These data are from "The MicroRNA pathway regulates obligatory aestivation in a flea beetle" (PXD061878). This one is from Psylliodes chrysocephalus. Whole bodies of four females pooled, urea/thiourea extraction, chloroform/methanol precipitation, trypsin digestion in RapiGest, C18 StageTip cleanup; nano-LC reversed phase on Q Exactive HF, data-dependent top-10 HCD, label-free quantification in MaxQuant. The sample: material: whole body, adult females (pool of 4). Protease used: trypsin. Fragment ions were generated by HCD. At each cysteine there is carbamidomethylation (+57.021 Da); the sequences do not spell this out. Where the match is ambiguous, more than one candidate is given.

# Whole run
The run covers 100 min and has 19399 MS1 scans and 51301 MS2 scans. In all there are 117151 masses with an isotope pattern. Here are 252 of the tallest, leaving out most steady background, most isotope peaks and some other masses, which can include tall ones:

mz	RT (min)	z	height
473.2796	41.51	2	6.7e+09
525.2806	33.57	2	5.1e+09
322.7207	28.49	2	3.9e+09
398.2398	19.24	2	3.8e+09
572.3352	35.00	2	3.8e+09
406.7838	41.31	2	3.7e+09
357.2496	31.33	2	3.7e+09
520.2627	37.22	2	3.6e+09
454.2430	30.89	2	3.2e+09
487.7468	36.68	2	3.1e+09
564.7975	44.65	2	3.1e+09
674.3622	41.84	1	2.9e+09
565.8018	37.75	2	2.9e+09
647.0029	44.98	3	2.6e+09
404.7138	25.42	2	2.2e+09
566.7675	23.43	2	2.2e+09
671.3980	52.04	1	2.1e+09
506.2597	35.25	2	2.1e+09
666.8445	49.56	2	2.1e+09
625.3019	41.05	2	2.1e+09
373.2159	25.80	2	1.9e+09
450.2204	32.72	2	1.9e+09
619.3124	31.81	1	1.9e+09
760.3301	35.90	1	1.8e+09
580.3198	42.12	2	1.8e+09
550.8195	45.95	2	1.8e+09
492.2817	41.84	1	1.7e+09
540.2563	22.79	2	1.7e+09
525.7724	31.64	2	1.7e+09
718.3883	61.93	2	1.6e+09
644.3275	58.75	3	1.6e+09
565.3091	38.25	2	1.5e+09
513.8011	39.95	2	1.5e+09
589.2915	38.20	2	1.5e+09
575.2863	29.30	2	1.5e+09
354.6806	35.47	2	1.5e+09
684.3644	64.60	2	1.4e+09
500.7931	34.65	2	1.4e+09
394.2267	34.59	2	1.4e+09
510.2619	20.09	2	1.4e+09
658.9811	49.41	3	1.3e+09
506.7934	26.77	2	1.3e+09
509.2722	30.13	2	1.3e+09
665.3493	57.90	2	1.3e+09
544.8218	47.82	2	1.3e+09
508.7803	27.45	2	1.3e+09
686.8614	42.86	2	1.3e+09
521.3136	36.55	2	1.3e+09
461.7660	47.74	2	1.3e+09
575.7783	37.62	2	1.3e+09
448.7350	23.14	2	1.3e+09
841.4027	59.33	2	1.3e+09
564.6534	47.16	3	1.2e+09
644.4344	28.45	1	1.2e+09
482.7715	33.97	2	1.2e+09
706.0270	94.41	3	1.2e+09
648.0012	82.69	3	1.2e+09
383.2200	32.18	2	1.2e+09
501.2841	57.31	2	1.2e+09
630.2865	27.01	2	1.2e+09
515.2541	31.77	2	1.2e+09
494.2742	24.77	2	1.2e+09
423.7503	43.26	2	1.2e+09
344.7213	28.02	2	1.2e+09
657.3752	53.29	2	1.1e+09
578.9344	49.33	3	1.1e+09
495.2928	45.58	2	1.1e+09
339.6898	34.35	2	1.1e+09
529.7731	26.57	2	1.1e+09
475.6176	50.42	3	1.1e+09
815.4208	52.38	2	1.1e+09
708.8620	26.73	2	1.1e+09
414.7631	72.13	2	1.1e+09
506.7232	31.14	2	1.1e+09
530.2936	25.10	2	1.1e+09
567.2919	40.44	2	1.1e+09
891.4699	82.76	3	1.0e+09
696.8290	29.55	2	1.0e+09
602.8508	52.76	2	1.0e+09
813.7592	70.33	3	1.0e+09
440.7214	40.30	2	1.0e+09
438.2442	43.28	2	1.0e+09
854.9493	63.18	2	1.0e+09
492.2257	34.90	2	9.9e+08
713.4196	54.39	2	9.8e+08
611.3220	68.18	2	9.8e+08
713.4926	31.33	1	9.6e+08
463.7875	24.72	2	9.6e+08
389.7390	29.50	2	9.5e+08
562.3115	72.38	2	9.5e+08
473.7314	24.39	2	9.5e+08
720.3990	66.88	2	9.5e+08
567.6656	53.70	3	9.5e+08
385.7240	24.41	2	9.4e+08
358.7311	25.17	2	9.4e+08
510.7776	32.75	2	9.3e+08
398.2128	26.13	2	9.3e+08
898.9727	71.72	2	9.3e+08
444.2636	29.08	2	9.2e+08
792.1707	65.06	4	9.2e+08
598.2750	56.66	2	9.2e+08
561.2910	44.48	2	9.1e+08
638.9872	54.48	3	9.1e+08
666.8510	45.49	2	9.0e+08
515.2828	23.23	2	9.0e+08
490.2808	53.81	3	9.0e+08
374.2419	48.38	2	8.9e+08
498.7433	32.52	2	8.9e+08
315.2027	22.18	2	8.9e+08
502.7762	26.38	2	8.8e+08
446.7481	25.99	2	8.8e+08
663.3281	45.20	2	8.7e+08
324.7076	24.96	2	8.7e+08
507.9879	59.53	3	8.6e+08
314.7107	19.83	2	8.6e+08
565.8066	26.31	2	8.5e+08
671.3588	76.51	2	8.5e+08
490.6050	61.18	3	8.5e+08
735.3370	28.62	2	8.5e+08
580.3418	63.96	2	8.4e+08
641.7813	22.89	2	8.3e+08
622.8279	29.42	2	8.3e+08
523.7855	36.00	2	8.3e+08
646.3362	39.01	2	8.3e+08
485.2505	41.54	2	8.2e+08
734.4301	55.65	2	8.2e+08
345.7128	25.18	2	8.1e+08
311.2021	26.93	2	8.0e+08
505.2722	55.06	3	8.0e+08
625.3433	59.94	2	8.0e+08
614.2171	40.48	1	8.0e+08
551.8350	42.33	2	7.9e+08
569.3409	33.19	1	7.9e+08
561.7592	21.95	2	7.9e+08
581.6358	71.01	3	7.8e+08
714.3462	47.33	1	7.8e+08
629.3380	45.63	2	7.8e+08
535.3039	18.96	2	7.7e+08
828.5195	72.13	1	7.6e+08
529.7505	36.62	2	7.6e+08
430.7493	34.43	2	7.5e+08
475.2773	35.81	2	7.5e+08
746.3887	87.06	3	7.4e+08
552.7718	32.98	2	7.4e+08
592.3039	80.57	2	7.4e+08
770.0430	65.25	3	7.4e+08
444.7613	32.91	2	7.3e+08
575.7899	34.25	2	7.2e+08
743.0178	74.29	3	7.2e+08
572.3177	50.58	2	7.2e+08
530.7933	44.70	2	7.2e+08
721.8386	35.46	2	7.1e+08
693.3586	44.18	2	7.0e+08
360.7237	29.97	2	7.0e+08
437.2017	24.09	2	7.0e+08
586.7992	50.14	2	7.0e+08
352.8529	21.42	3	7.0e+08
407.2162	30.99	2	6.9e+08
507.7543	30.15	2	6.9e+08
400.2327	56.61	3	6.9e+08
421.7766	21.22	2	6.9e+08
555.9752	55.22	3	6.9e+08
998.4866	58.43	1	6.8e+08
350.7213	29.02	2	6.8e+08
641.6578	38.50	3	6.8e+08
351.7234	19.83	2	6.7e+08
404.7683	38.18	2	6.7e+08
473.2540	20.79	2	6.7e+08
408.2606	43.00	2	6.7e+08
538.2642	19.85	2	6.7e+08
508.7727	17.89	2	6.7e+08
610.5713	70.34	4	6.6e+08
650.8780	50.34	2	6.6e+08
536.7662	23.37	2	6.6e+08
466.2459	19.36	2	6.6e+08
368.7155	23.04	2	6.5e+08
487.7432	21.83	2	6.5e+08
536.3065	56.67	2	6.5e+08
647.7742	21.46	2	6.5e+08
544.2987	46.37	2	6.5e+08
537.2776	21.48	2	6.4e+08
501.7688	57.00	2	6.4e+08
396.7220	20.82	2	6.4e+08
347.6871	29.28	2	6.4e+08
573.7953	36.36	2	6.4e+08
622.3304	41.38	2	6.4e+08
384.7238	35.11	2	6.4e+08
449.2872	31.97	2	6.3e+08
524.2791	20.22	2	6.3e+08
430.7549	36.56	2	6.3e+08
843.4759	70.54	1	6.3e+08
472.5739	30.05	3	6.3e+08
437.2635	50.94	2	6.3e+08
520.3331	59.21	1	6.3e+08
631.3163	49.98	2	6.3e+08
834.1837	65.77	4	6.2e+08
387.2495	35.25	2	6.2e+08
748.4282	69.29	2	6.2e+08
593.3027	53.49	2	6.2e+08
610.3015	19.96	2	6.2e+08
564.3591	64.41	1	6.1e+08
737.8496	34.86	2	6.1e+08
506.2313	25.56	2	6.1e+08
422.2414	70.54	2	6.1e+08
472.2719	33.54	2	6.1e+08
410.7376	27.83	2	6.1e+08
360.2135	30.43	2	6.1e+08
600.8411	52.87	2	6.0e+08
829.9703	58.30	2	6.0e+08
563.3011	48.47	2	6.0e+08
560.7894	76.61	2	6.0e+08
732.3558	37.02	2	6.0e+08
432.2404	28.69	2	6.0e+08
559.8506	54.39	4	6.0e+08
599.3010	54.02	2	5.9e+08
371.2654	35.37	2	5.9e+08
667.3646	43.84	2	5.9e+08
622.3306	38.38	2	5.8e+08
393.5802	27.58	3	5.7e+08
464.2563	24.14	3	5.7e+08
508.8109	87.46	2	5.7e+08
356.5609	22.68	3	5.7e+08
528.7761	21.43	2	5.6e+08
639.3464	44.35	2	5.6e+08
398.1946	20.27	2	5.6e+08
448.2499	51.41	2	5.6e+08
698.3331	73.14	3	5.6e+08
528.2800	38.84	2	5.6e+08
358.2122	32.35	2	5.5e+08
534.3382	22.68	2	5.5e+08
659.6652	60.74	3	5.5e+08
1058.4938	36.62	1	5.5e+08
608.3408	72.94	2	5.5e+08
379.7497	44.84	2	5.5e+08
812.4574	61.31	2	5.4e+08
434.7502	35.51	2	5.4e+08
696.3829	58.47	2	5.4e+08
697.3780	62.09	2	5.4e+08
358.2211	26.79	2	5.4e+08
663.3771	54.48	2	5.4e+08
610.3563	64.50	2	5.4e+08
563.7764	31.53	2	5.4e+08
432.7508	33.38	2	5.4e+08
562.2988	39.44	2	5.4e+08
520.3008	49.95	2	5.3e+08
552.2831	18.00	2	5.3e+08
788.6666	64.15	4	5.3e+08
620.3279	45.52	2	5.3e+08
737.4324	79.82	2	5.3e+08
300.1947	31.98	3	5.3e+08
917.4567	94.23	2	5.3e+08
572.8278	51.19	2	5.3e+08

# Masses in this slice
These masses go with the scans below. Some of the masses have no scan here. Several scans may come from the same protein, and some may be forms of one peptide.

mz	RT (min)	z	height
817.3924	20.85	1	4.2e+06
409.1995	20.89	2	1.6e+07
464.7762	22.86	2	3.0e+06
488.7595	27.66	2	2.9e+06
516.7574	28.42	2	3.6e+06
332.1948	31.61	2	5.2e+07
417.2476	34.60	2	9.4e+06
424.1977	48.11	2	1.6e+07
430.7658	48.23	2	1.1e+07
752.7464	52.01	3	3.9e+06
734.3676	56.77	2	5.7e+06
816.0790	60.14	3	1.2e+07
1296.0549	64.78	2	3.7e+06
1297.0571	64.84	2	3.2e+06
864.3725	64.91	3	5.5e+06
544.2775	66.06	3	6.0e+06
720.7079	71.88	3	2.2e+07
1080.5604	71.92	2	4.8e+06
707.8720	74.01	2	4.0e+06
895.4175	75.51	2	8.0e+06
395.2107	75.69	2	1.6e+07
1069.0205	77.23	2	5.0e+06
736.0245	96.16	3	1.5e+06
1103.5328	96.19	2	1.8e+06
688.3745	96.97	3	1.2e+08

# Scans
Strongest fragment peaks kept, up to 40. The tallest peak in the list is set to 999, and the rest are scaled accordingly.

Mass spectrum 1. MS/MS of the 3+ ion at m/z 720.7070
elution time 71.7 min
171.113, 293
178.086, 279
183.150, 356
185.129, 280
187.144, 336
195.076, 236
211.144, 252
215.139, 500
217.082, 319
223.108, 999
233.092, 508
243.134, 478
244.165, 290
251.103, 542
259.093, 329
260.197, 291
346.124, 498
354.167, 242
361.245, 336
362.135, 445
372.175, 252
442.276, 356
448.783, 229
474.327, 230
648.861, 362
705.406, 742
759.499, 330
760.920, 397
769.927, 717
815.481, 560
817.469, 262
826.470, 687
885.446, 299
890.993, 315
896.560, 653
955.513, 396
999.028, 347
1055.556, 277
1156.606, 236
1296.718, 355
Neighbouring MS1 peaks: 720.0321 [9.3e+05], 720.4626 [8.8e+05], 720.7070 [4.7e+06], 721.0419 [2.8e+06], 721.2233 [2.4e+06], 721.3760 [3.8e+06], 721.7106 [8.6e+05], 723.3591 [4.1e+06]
Peak identities: 260.20 y2 | 361.25 y3 | 474.33 y4 | 759.50 y7 | 896.56 y8 | 448.78 y8++ | 1296.72 y12 | 648.86 y12++ | 705.41 y13++ | 769.93 y14++ | 826.47 y15++ | 890.99 y16++ | 955.51 y17++ | 999.03 y18++ | 251.10 b2 | 760.92 y14-H2O++ | 817.47 y15-H2O++ | 233.09 b2-H2O | 362.14 b3-H2O | 223.11 a2 | 171.11 internal AV | 185.13 internal AI | 187.14 internal LT-CO | 215.14 internal LT | 217.08 internal SE | 243.13 internal EL | 259.09 internal EE | 346.12 internal SEE | 354.17 internal EEL-H2O | 372.18 internal EEL
Assignment: YSEELELDDAVHTAILTLK
Estimated confidence: 0.99

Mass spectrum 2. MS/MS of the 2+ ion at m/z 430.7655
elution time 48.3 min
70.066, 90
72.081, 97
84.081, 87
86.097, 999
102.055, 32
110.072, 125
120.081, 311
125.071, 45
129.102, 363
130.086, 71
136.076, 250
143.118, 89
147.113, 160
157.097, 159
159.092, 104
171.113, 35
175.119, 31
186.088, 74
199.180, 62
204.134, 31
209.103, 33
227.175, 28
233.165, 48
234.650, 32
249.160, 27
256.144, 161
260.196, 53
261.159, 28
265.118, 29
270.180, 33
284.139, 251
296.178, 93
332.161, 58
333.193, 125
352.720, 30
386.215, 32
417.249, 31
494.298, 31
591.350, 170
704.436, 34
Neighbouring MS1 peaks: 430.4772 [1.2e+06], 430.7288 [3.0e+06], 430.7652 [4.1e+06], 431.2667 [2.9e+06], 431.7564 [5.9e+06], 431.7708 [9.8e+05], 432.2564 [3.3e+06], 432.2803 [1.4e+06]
Peak identities: 147.11 y1 | 260.20 y2 | 494.30 y4 | 591.35 y5 | 296.18 y5++ | 704.44 y6 | 352.72 y6++ | 157.10 b2 | 270.18 b3 | 130.09 y1-NH3 | 129.10 a2 | 233.17 internal FL-CO | 261.16 internal FL | 332.16 internal PSF | 70.07 imm P | 72.08 imm V | 84.08 imm K-NH3 | 86.10 imm L/I | 120.08 imm F
Assignment: GVLPSFLK
Estimated confidence: 0.99

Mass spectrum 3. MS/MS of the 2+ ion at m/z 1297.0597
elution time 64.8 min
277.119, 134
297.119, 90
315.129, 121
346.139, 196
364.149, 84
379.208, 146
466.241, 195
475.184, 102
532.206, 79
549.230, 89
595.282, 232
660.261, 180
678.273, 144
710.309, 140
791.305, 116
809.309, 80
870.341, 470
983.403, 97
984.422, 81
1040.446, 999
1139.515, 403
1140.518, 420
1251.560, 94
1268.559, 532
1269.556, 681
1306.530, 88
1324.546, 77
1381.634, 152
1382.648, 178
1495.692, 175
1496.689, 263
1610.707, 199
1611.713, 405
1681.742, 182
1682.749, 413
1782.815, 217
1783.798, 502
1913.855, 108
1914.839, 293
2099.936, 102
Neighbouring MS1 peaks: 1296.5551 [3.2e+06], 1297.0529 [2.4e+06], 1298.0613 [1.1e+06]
Peak identities: 379.21 y3 | 466.24 y4 | 595.28 y5 | 710.31 y6 | 870.34 y7 | 1040.45 y9 | 1139.52 y10 | 1268.56 y11 | 1381.63 y12 | 1495.69 y13 | 1610.71 y14 | 1681.74 y15 | 1913.86 y17 | 364.15 b3 | 678.27 b6 | 809.31 b7 | 346.14 b3-H2O | 475.18 b4-H2O | 532.21 b5-H2O | 660.26 b6-H2O | 791.31 b7-H2O | 1306.53 b12-NH3 | 277.12 internal FE | 297.12 internal EGQ-H2O | 315.13 internal EGQ | 1140.52 y10 isotope | 1269.56 y11 isotope | 1382.65 y12 isotope | 1496.69 y13 isotope | 1611.71 y14 isotope | 1682.75 y15 isotope
Assignment: ESFEGQMTADNIEVGICDESGFR via the M+2 peak
Estimated confidence: 0.98

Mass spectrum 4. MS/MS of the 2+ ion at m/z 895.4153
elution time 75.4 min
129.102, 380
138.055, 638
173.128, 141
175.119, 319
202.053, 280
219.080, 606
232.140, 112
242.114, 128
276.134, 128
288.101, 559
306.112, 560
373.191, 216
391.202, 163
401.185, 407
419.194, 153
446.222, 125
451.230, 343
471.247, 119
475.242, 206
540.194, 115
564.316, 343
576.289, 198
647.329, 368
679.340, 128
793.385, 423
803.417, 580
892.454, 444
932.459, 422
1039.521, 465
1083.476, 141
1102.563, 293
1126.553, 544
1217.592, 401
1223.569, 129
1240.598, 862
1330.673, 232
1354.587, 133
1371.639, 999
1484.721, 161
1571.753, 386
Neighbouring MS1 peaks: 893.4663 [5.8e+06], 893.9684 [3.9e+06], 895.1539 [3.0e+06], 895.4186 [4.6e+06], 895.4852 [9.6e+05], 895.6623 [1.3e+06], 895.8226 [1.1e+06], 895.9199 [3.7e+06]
Peak identities: 1083.48 y11 | 276.13 b3 | 129.10 y1-H2O
Assignment: GAFVSMLGMGGGLDFDSK via the M+1 peak
Estimated confidence: 0.55
Lower-ranked matches: anything else (prob. 0.45)

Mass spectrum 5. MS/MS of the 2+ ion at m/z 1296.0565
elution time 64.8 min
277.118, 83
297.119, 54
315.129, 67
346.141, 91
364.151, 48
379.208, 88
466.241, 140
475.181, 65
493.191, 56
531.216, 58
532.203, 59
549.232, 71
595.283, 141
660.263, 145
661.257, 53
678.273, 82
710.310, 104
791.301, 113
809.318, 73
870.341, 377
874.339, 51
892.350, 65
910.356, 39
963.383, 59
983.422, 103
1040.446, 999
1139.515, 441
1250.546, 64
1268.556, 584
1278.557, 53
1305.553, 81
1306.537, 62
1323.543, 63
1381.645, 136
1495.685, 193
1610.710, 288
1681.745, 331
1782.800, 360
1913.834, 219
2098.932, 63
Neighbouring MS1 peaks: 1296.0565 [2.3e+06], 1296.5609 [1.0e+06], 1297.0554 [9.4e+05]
Peak identities: 379.21 y3 | 466.24 y4 | 595.28 y5 | 710.31 y6 | 870.34 y7 | 983.42 y8 | 1040.45 y9 | 1139.52 y10 | 1268.56 y11 | 1381.65 y12 | 1495.69 y13 | 1610.71 y14 | 1681.75 y15 | 1782.80 y16 | 1913.83 y17 | 2098.93 y19 | 364.15 b3 | 493.19 b4 | 678.27 b6 | 809.32 b7 | 910.36 b8 | 1323.54 b12 | 1250.55 y11-H2O | 346.14 b3-H2O | 475.18 b4-H2O | 532.20 b5-H2O | 660.26 b6-H2O | 791.30 b7-H2O | 892.35 b8-H2O | 963.38 b9-H2O | 1306.54 b12-NH3 | 277.12 internal FE | 297.12 internal EGQ-H2O | 315.13 internal EGQ
Assignment: ESFEGQMTADNIEVGICDESGFR
Estimated confidence: 0.99

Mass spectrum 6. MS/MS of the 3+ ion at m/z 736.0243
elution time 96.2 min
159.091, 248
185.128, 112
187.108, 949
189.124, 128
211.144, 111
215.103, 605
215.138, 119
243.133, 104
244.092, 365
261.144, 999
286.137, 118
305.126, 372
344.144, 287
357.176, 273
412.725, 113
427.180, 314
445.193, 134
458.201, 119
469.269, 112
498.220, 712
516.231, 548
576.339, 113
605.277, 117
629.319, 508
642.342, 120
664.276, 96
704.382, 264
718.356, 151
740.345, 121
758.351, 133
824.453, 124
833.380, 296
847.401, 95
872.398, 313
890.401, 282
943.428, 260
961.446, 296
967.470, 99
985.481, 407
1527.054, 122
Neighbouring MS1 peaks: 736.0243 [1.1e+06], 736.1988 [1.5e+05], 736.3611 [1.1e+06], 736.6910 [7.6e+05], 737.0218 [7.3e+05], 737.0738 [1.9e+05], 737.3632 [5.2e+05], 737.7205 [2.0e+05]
Peak identities: 261.14 y2 | 215.10 b2 | 344.14 b3 | 445.19 b4 | 516.23 b5 | 629.32 b6 | 758.35 b7 | 872.40 b8 | 985.48 b9 | 243.13 y2-H2O | 427.18 b4-H2O | 498.22 b5-H2O | 740.35 b7-H2O | 967.47 b9-H2O | 187.11 a2 | 185.13 internal AI | 211.14 internal IP | 244.09 internal EN | 286.14 internal LDG | 357.18 internal IEN | 605.28 internal PSLCF | 718.36 internal PSLCFL
Assignment: DVETAIENIPSLCFLDGALE
Estimated confidence: 0.90

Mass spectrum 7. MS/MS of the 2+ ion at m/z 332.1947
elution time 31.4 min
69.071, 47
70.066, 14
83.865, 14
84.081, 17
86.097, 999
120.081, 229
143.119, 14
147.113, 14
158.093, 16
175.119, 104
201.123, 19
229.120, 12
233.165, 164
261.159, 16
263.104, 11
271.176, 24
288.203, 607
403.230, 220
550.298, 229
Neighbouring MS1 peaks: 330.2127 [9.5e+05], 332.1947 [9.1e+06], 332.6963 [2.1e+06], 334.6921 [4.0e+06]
Peak identities: nothing assigned
Assignment: no reliable match

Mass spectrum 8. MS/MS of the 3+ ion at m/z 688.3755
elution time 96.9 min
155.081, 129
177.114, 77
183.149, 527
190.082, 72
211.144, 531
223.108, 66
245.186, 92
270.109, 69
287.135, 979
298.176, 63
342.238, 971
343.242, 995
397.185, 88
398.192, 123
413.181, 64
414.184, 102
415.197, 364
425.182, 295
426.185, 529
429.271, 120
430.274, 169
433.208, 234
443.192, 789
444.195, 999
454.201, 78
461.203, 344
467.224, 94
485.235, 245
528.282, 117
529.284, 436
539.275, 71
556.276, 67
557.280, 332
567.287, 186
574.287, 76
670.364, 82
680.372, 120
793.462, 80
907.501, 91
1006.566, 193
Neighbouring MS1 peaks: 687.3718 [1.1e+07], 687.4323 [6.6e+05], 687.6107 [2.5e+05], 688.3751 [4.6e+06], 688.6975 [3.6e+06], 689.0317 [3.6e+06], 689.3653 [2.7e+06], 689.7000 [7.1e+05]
Peak identities: nothing assigned
Assignment: none found

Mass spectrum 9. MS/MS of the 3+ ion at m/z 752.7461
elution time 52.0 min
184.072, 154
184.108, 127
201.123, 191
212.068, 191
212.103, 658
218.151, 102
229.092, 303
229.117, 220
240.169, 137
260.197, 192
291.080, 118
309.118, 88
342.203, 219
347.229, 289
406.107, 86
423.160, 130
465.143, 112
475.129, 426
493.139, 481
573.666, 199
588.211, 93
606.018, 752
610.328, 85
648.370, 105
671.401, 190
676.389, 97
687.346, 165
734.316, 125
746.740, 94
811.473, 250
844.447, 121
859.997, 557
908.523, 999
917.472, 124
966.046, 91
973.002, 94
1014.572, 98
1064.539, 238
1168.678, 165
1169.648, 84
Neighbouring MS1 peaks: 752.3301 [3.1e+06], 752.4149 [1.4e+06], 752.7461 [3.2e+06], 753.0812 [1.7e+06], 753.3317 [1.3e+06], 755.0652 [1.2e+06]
Peak identities: 218.15 y2 | 1168.68 y10 | 811.47 y14++ | 860.00 y15++ | 908.52 y16++ | 229.09 b2 | 201.12 y2-NH3 | 212.07 b2-NH3 | 309.12 b3-NH3 | 423.16 b4-NH3 | 746.74 precursor-NH3+++ | 342.20 internal IVE | 648.37 internal PPPVEK
Assignment: NNPNPPPVEKPNIVEIWVAK via the M+1 peak
Estimated confidence: 0.85
Lower-ranked matches: anything else (prob. 0.15)

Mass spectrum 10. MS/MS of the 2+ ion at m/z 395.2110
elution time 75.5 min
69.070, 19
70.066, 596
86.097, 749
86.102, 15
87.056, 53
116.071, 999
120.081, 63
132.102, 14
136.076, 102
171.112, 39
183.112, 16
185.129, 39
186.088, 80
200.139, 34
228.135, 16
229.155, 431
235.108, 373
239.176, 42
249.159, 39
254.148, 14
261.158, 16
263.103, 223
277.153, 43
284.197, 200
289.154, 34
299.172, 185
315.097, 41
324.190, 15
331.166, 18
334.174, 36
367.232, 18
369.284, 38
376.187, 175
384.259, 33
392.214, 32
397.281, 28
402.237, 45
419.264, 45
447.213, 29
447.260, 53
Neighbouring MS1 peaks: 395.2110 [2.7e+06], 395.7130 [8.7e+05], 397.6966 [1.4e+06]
Peak identities: nothing assigned
Assignment: no peptide assigned

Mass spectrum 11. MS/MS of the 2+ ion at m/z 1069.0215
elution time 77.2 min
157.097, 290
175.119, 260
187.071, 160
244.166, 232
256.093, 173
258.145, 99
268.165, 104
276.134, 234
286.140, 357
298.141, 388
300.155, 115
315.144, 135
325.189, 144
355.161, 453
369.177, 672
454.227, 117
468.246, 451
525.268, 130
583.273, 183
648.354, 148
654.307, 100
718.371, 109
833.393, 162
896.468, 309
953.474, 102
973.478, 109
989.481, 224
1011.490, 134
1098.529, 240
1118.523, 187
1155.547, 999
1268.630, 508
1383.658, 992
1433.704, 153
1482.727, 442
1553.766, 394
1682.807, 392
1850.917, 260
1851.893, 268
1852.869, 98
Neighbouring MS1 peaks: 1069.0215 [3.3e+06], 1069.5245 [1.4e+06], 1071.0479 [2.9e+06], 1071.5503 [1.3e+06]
Peak identities: nothing assigned
Assignment: unknown

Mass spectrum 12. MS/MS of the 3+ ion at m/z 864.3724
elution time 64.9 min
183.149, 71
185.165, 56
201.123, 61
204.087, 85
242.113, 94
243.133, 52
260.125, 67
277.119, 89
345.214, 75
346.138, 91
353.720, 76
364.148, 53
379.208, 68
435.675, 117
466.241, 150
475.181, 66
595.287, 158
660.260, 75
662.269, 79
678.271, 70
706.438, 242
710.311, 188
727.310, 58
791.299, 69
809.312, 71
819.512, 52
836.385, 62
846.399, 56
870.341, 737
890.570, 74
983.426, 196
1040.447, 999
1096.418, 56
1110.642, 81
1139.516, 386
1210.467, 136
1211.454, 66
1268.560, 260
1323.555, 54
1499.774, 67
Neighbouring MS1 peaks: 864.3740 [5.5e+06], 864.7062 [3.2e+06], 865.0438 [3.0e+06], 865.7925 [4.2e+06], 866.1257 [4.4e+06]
The same neutral mass as scan 5, in a different charge state and at about the same time. Recurring here: that scan's y4, y5, y6, y7, y8, y9, y10 and y11.
Peak identities: 379.21 y3 | 466.24 y4 | 595.29 y5 | 710.31 y6 | 870.34 y7 | 435.68 y7++ | 983.43 y8 | 1040.45 y9 | 1139.52 y10 | 1268.56 y11 | 364.15 b3 | 678.27 b6 | 809.31 b7 | 1096.42 b10 | 1210.47 b11 | 1323.56 b12 | 346.14 b3-H2O | 475.18 b4-H2O | 660.26 b6-H2O | 791.30 b7-H2O | 243.13 internal IE | 277.12 internal FE
Assignment: ESFEGQMTADNIEVGICDESGFR
Estimated confidence: 0.99

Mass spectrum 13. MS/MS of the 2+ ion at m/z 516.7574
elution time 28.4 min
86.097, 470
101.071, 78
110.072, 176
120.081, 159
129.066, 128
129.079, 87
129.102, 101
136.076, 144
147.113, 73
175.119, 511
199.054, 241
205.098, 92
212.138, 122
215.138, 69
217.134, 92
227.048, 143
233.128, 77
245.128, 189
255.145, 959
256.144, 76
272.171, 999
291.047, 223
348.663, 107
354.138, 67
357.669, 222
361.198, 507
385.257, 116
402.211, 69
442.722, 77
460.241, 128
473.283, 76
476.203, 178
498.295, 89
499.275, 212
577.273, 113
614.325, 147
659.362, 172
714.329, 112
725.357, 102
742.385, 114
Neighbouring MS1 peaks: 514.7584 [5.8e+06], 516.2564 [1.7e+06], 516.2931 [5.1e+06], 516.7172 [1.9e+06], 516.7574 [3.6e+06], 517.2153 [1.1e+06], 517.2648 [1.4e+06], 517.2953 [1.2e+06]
Peak identities: 175.12 y1 | 361.20 y2 | 577.27 y4 | 714.33 y5 | 357.67 y5++ | 442.72 y7++ | 205.10 b2 | 348.66 y5-H2O++ | 354.14 internal HTD | 86.10 imm L/I | 110.07 imm H | 120.08 imm F
Assignment: FGIHTDWR via the M+1 peak
Estimated confidence: 0.99

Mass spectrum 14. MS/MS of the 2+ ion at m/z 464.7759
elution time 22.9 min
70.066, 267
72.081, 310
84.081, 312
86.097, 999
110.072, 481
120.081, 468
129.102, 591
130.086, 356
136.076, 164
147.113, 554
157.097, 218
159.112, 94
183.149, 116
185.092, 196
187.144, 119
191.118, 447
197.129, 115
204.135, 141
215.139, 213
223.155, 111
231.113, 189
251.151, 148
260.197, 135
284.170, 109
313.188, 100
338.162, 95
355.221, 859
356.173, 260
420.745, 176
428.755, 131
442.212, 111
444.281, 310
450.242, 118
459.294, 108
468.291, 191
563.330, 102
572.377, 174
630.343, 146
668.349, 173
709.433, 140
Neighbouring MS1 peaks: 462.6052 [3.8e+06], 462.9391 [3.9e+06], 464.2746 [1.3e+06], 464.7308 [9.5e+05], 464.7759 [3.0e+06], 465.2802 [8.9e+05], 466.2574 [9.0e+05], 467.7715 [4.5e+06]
Peak identities: 147.11 y1 | 260.20 y2 | 459.29 y4 | 572.38 y5 | 709.43 y6 | 355.22 y6++ | 428.76 y7++ | 356.17 b3 | 668.35 b6 | 129.10 y1-H2O | 130.09 y1-NH3 | 338.16 b3-H2O | 191.12 a2 | 223.16 internal HI-CO | 251.15 internal HI | 313.19 internal IQA | 450.24 internal HIQA | 84.08 imm K-NH3 | 86.10 imm L/I | 110.07 imm H | 120.08 imm F
Assignment: AFHIQAIK via the M+1 peak
Estimated confidence: 0.99

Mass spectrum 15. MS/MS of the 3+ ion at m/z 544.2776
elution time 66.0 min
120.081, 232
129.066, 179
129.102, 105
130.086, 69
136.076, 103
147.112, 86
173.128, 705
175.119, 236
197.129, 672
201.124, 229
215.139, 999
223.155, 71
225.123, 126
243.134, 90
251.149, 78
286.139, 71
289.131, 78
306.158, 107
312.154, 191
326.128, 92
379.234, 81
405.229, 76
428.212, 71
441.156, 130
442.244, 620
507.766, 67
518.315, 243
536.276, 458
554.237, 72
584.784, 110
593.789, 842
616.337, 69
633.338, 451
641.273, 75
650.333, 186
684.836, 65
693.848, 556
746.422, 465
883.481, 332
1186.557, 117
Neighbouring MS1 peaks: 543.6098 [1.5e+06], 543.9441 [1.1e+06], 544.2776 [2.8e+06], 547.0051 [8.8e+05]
Peak identities: 175.12 y1 | 306.16 y2 | 405.23 y3 | 518.32 y4 | 633.34 y5 | 746.42 y6 | 883.48 y7 | 442.24 y7++ | 507.77 y8++ | 536.28 y9++ | 593.79 y10++ | 650.33 y11++ | 693.85 y12++ | 243.13 b2 | 289.13 y2-NH3 | 251.15 y4-NH3++ | 584.78 y10-H2O++ | 684.84 y12-H2O++ | 225.12 b2-H2O | 312.15 b3-H2O | 215.14 a2 | 173.13 internal IS-CO | 201.12 internal IS | 286.14 internal LDG | 326.13 internal GMH | 441.16 internal DGMH
Assignment: EISLDGMHIDLVMR via the M+2 peak
Estimated confidence: 0.99

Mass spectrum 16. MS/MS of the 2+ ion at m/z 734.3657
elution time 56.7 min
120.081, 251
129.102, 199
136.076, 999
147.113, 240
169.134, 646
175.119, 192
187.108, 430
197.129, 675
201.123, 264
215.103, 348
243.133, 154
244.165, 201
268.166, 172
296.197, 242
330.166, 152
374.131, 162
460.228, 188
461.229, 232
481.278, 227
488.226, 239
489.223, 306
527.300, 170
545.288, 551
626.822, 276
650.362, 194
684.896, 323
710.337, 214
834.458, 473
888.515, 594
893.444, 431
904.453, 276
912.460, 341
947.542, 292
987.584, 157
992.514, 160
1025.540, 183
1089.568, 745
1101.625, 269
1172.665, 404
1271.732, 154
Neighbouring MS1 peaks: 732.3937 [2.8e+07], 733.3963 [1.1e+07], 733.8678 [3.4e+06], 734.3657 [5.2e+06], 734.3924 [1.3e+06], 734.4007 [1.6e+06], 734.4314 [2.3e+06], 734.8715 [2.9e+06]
Peak identities: 147.11 y1 | 834.46 y8 | 947.54 y9 | 374.13 b4 | 129.10 y1-H2O | 120.08 imm F
Assignment: SDGNFLTLSDAISK
Estimated confidence: 0.90
Probable second peptide in the scan: VPVANVSVVDLTVR, 2+, precursor 734.43. Ions: 175.12 y1 | 197.13 b2 | 296.20 b3 | 481.28 b5 | 888.52 y8 | 987.58 y9 | 1101.63 y10 | 1172.67 y11 | 1271.73 y12

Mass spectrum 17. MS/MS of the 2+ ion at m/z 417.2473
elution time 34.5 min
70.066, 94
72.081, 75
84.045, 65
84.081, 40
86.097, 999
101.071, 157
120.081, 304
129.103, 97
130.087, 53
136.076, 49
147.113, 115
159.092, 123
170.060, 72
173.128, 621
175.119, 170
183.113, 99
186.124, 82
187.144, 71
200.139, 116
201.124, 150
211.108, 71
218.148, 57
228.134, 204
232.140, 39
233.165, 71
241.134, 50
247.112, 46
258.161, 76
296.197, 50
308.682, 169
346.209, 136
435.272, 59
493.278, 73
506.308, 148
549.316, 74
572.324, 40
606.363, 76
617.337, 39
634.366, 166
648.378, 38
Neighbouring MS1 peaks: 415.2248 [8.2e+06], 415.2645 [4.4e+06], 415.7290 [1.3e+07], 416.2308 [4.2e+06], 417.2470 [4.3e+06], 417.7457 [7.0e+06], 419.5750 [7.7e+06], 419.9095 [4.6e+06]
Peak identities: 147.11 y1 | 218.15 y2 | 346.21 y4 | 493.28 y5 | 606.36 y6 | 228.13 b2 | 129.10 y1-H2O | 130.09 y1-NH3 | 201.12 y2-NH3 | 211.11 b2-NH3 | 200.14 a2 | 84.08 imm K-NH3 | 86.10 imm L/I | 120.08 imm F
Assignment: LNLFGAAK
Estimated confidence: 0.99

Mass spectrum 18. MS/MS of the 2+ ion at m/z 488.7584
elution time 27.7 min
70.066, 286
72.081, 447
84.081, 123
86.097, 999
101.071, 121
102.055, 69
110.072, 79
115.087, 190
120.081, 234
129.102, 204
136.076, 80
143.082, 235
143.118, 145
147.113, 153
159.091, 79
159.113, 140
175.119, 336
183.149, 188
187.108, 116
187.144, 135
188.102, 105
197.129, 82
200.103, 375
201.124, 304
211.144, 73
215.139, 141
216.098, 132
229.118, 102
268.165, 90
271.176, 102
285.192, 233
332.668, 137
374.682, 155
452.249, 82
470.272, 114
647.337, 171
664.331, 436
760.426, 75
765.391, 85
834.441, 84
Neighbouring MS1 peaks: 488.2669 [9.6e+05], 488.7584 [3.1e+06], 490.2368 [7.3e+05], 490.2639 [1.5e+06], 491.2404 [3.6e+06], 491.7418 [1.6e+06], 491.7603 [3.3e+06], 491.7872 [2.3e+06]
Peak identities: 147.11 y1 | 452.25 y4 | 664.33 y6 | 332.67 y6++ | 834.44 y8 | 143.08 b2 | 200.10 b3 | 129.10 y1-H2O | 115.09 a2 | 183.15 internal LP-CO | 211.14 internal LP | 268.17 internal GLP | 70.07 imm P | 84.08 imm K-NH3 | 86.10 imm L/I | 120.08 imm F
Assignment: AAGLPDGTFK
Estimated confidence: 0.99

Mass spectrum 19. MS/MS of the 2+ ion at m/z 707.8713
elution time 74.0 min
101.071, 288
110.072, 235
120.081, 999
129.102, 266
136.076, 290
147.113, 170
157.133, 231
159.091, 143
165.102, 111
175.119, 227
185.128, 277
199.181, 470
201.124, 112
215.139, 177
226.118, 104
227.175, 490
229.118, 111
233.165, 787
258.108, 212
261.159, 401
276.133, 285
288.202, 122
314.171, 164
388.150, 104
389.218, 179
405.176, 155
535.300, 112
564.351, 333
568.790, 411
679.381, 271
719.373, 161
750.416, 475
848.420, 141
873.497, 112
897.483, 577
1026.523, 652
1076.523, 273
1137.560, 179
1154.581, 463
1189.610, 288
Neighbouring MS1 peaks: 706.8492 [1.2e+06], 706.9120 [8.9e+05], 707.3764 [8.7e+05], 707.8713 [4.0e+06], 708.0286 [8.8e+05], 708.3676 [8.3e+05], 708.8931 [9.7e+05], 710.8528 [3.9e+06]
Peak identities: 175.12 y1 | 288.20 y2 | 564.35 y4 | 679.38 y5 | 750.42 y6 | 897.48 y7 | 1026.52 y8 | 1154.58 y9 | 261.16 b2 | 389.22 b3 | 1137.56 y9-NH3 | 568.79 y9-H2O++ | 233.17 a2 | 199.18 internal IL-CO | 227.18 internal IL | 258.11 internal QE | 276.13 internal FQ | 405.18 internal FQE | 101.07 imm Q | 120.08 imm F | 136.08 imm Y
Assignment: IFQEFADYILR
Estimated confidence: 0.99

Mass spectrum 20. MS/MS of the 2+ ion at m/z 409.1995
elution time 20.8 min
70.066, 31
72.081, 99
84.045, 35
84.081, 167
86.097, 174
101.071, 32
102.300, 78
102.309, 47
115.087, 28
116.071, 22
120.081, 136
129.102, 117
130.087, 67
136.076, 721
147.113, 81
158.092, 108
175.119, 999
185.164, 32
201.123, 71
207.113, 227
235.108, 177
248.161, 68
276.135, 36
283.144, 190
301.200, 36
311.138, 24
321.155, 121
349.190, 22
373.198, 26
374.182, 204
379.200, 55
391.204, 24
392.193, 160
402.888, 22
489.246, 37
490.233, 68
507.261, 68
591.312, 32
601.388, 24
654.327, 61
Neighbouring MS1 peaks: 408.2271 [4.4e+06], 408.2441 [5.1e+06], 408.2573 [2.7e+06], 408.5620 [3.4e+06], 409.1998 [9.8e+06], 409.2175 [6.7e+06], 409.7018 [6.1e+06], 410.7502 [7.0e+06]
Peak identities: 147.11 y1 | 507.26 y5 | 654.33 y6 | 311.14 b2 | 129.10 y1-H2O | 130.09 y1-NH3 | 201.12 y2-NH3 | 489.25 y5-H2O | 490.23 y5-NH3 | 283.14 a2 | 84.08 imm K-NH3 | 120.08 imm F | 136.08 imm Y
Assignment: YFMGTAK
Estimated confidence: 0.85
Lower-ranked matches: anything else (prob. 0.15)

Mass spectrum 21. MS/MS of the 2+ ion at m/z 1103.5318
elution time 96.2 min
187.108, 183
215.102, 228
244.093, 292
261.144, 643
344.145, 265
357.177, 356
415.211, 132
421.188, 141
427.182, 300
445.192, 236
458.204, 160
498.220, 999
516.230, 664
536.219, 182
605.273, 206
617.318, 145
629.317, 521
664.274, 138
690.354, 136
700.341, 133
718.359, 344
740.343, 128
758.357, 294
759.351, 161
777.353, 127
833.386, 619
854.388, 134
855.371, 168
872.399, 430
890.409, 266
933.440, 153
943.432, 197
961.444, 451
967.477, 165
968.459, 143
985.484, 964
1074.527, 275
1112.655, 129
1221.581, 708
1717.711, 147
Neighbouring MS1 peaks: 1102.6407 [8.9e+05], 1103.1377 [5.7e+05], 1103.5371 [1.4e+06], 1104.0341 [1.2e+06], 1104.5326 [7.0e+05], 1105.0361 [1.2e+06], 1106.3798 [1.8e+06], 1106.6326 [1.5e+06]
The same neutral mass as scan 6, at another charge and at about the same time. The peaks in common include scan 6's b3, b4, b5, b6, b7, b8, b9 and y2.
Peak identities: 261.14 y2 | 617.32 y6 | 1221.58 y11 | 215.10 b2 | 344.15 b3 | 445.19 b4 | 516.23 b5 | 629.32 b6 | 758.36 b7 | 872.40 b8 | 985.48 b9 | 427.18 b4-H2O | 498.22 b5-H2O | 740.34 b7-H2O | 854.39 b8-H2O | 855.37 b8-NH3 | 967.48 b9-H2O | 968.46 b9-NH3 | 187.11 a2 | 244.09 internal EN | 357.18 internal IEN | 421.19 internal LCF | 458.20 internal PSLC | 536.22 internal CFLD | 605.27 internal PSLCF | 718.36 internal PSLCFL
Assignment: DVETAIENIPSLCFLDGALE
Estimated confidence: 0.99

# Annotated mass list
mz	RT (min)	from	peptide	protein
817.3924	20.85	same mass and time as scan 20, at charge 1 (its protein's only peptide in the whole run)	YFMGTAK	C-type lectin domain-containing protein (A0A9P0CZF4) (rests on one peptide)
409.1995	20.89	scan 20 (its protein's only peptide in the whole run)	YFMGTAK	C-type lectin domain-containing protein (A0A9P0CZF4) (rests on one peptide)
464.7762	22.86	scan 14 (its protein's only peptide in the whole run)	AFHIQAIK via the M+1 peak	Lysosomal Pro-X carboxypeptidase (A0A9P0GB87) (rests on one peptide)
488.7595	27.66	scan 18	AAGLPDGTFK	Aldehyde dehydrogenase domain-containing protein (A0A9P0GKT8)
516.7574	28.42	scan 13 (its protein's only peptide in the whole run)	FGIHTDWR via the M+1 peak	leucine--tRNA ligase (A0A9P0G3V0) (rests on one peptide)
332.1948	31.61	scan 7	unknown	-
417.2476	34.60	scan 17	LNLFGAAK	NAD-dependent protein deacetylase (A0A9P0GJQ4)
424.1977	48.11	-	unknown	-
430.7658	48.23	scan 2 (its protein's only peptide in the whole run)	GVLPSFLK	PRA1 family protein (A0A9P0GK01) (rests on one peptide)
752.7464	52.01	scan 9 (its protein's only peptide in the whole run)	NNPNPPPVEKPNIVEIWVAK via the M+1 peak	leucine--tRNA ligase (A0A9P0G3V0) (rests on one peptide)
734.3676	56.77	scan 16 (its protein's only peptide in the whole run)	SDGNFLTLSDAISK	leucine--tRNA ligase (A0A9P0G3V0) (rests on one peptide)
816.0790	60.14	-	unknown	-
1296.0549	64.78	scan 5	ESFEGQMTADNIEVGICDESGFR	Proteasome subunit alpha type (A0A9P0CMX5)
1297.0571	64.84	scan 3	ESFEGQMTADNIEVGICDESGFR via the M+2 peak	Proteasome subunit alpha type (A0A9P0CMX5)
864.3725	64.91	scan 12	ESFEGQMTADNIEVGICDESGFR	Proteasome subunit alpha type (A0A9P0CMX5)
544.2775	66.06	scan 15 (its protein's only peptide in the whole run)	EISLDGMHIDLVMR via the M+2 peak	leucine--tRNA ligase (A0A9P0G3V0) (rests on one peptide)
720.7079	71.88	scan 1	YSEELELDDAVHTAILTLK	Proteasome subunit alpha type (A0A9P0CMX5)
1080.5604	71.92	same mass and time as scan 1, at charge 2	YSEELELDDAVHTAILTLK	Proteasome subunit alpha type (A0A9P0CMX5)
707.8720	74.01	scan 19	IFQEFADYILR	Aldehyde dehydrogenase domain-containing protein (A0A9P0GKT8)
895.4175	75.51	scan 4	GAFVSMLGMGGGLDFDSK via the M+1 peak (uncertain)	NAD-dependent protein deacetylase (A0A9P0GJQ4), if the peptide is right
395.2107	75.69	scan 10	unknown	-
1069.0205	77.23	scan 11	unknown	-
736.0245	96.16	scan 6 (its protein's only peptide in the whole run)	DVETAIENIPSLCFLDGALE	Transcription factor CBF/NF-Y/archaeal histone domain-containing protein (A0A9P0GGM5) (rests on one peptide)
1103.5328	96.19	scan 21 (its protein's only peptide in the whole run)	DVETAIENIPSLCFLDGALE	Transcription factor CBF/NF-Y/archaeal histone domain-containing protein (A0A9P0GGM5) (rests on one peptide)
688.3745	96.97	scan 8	unknown	-

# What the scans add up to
- Scans 1, 3, 5 and 12: 2 peptides of Proteasome subunit alpha type (PSYICH_LOCUS2840, A0A9P0CMX5). These scans cover residues 178-219 of its 234 residues.
- Scans 9, 13, 15 and 16: 4 peptides of leucine--tRNA ligase (PSYICH_LOCUS138, A0A9P0G3V0). These scans cover residues 194-201, 720-733, 837-850 and 924-943 of its 1176 residues.
- Scans 18 and 19: 2 peptides of Aldehyde dehydrogenase domain-containing protein (PSYICH_LOCUS13469, A0A9P0GKT8). These scans cover residues 217-226 and 534-544 of its 717 residues.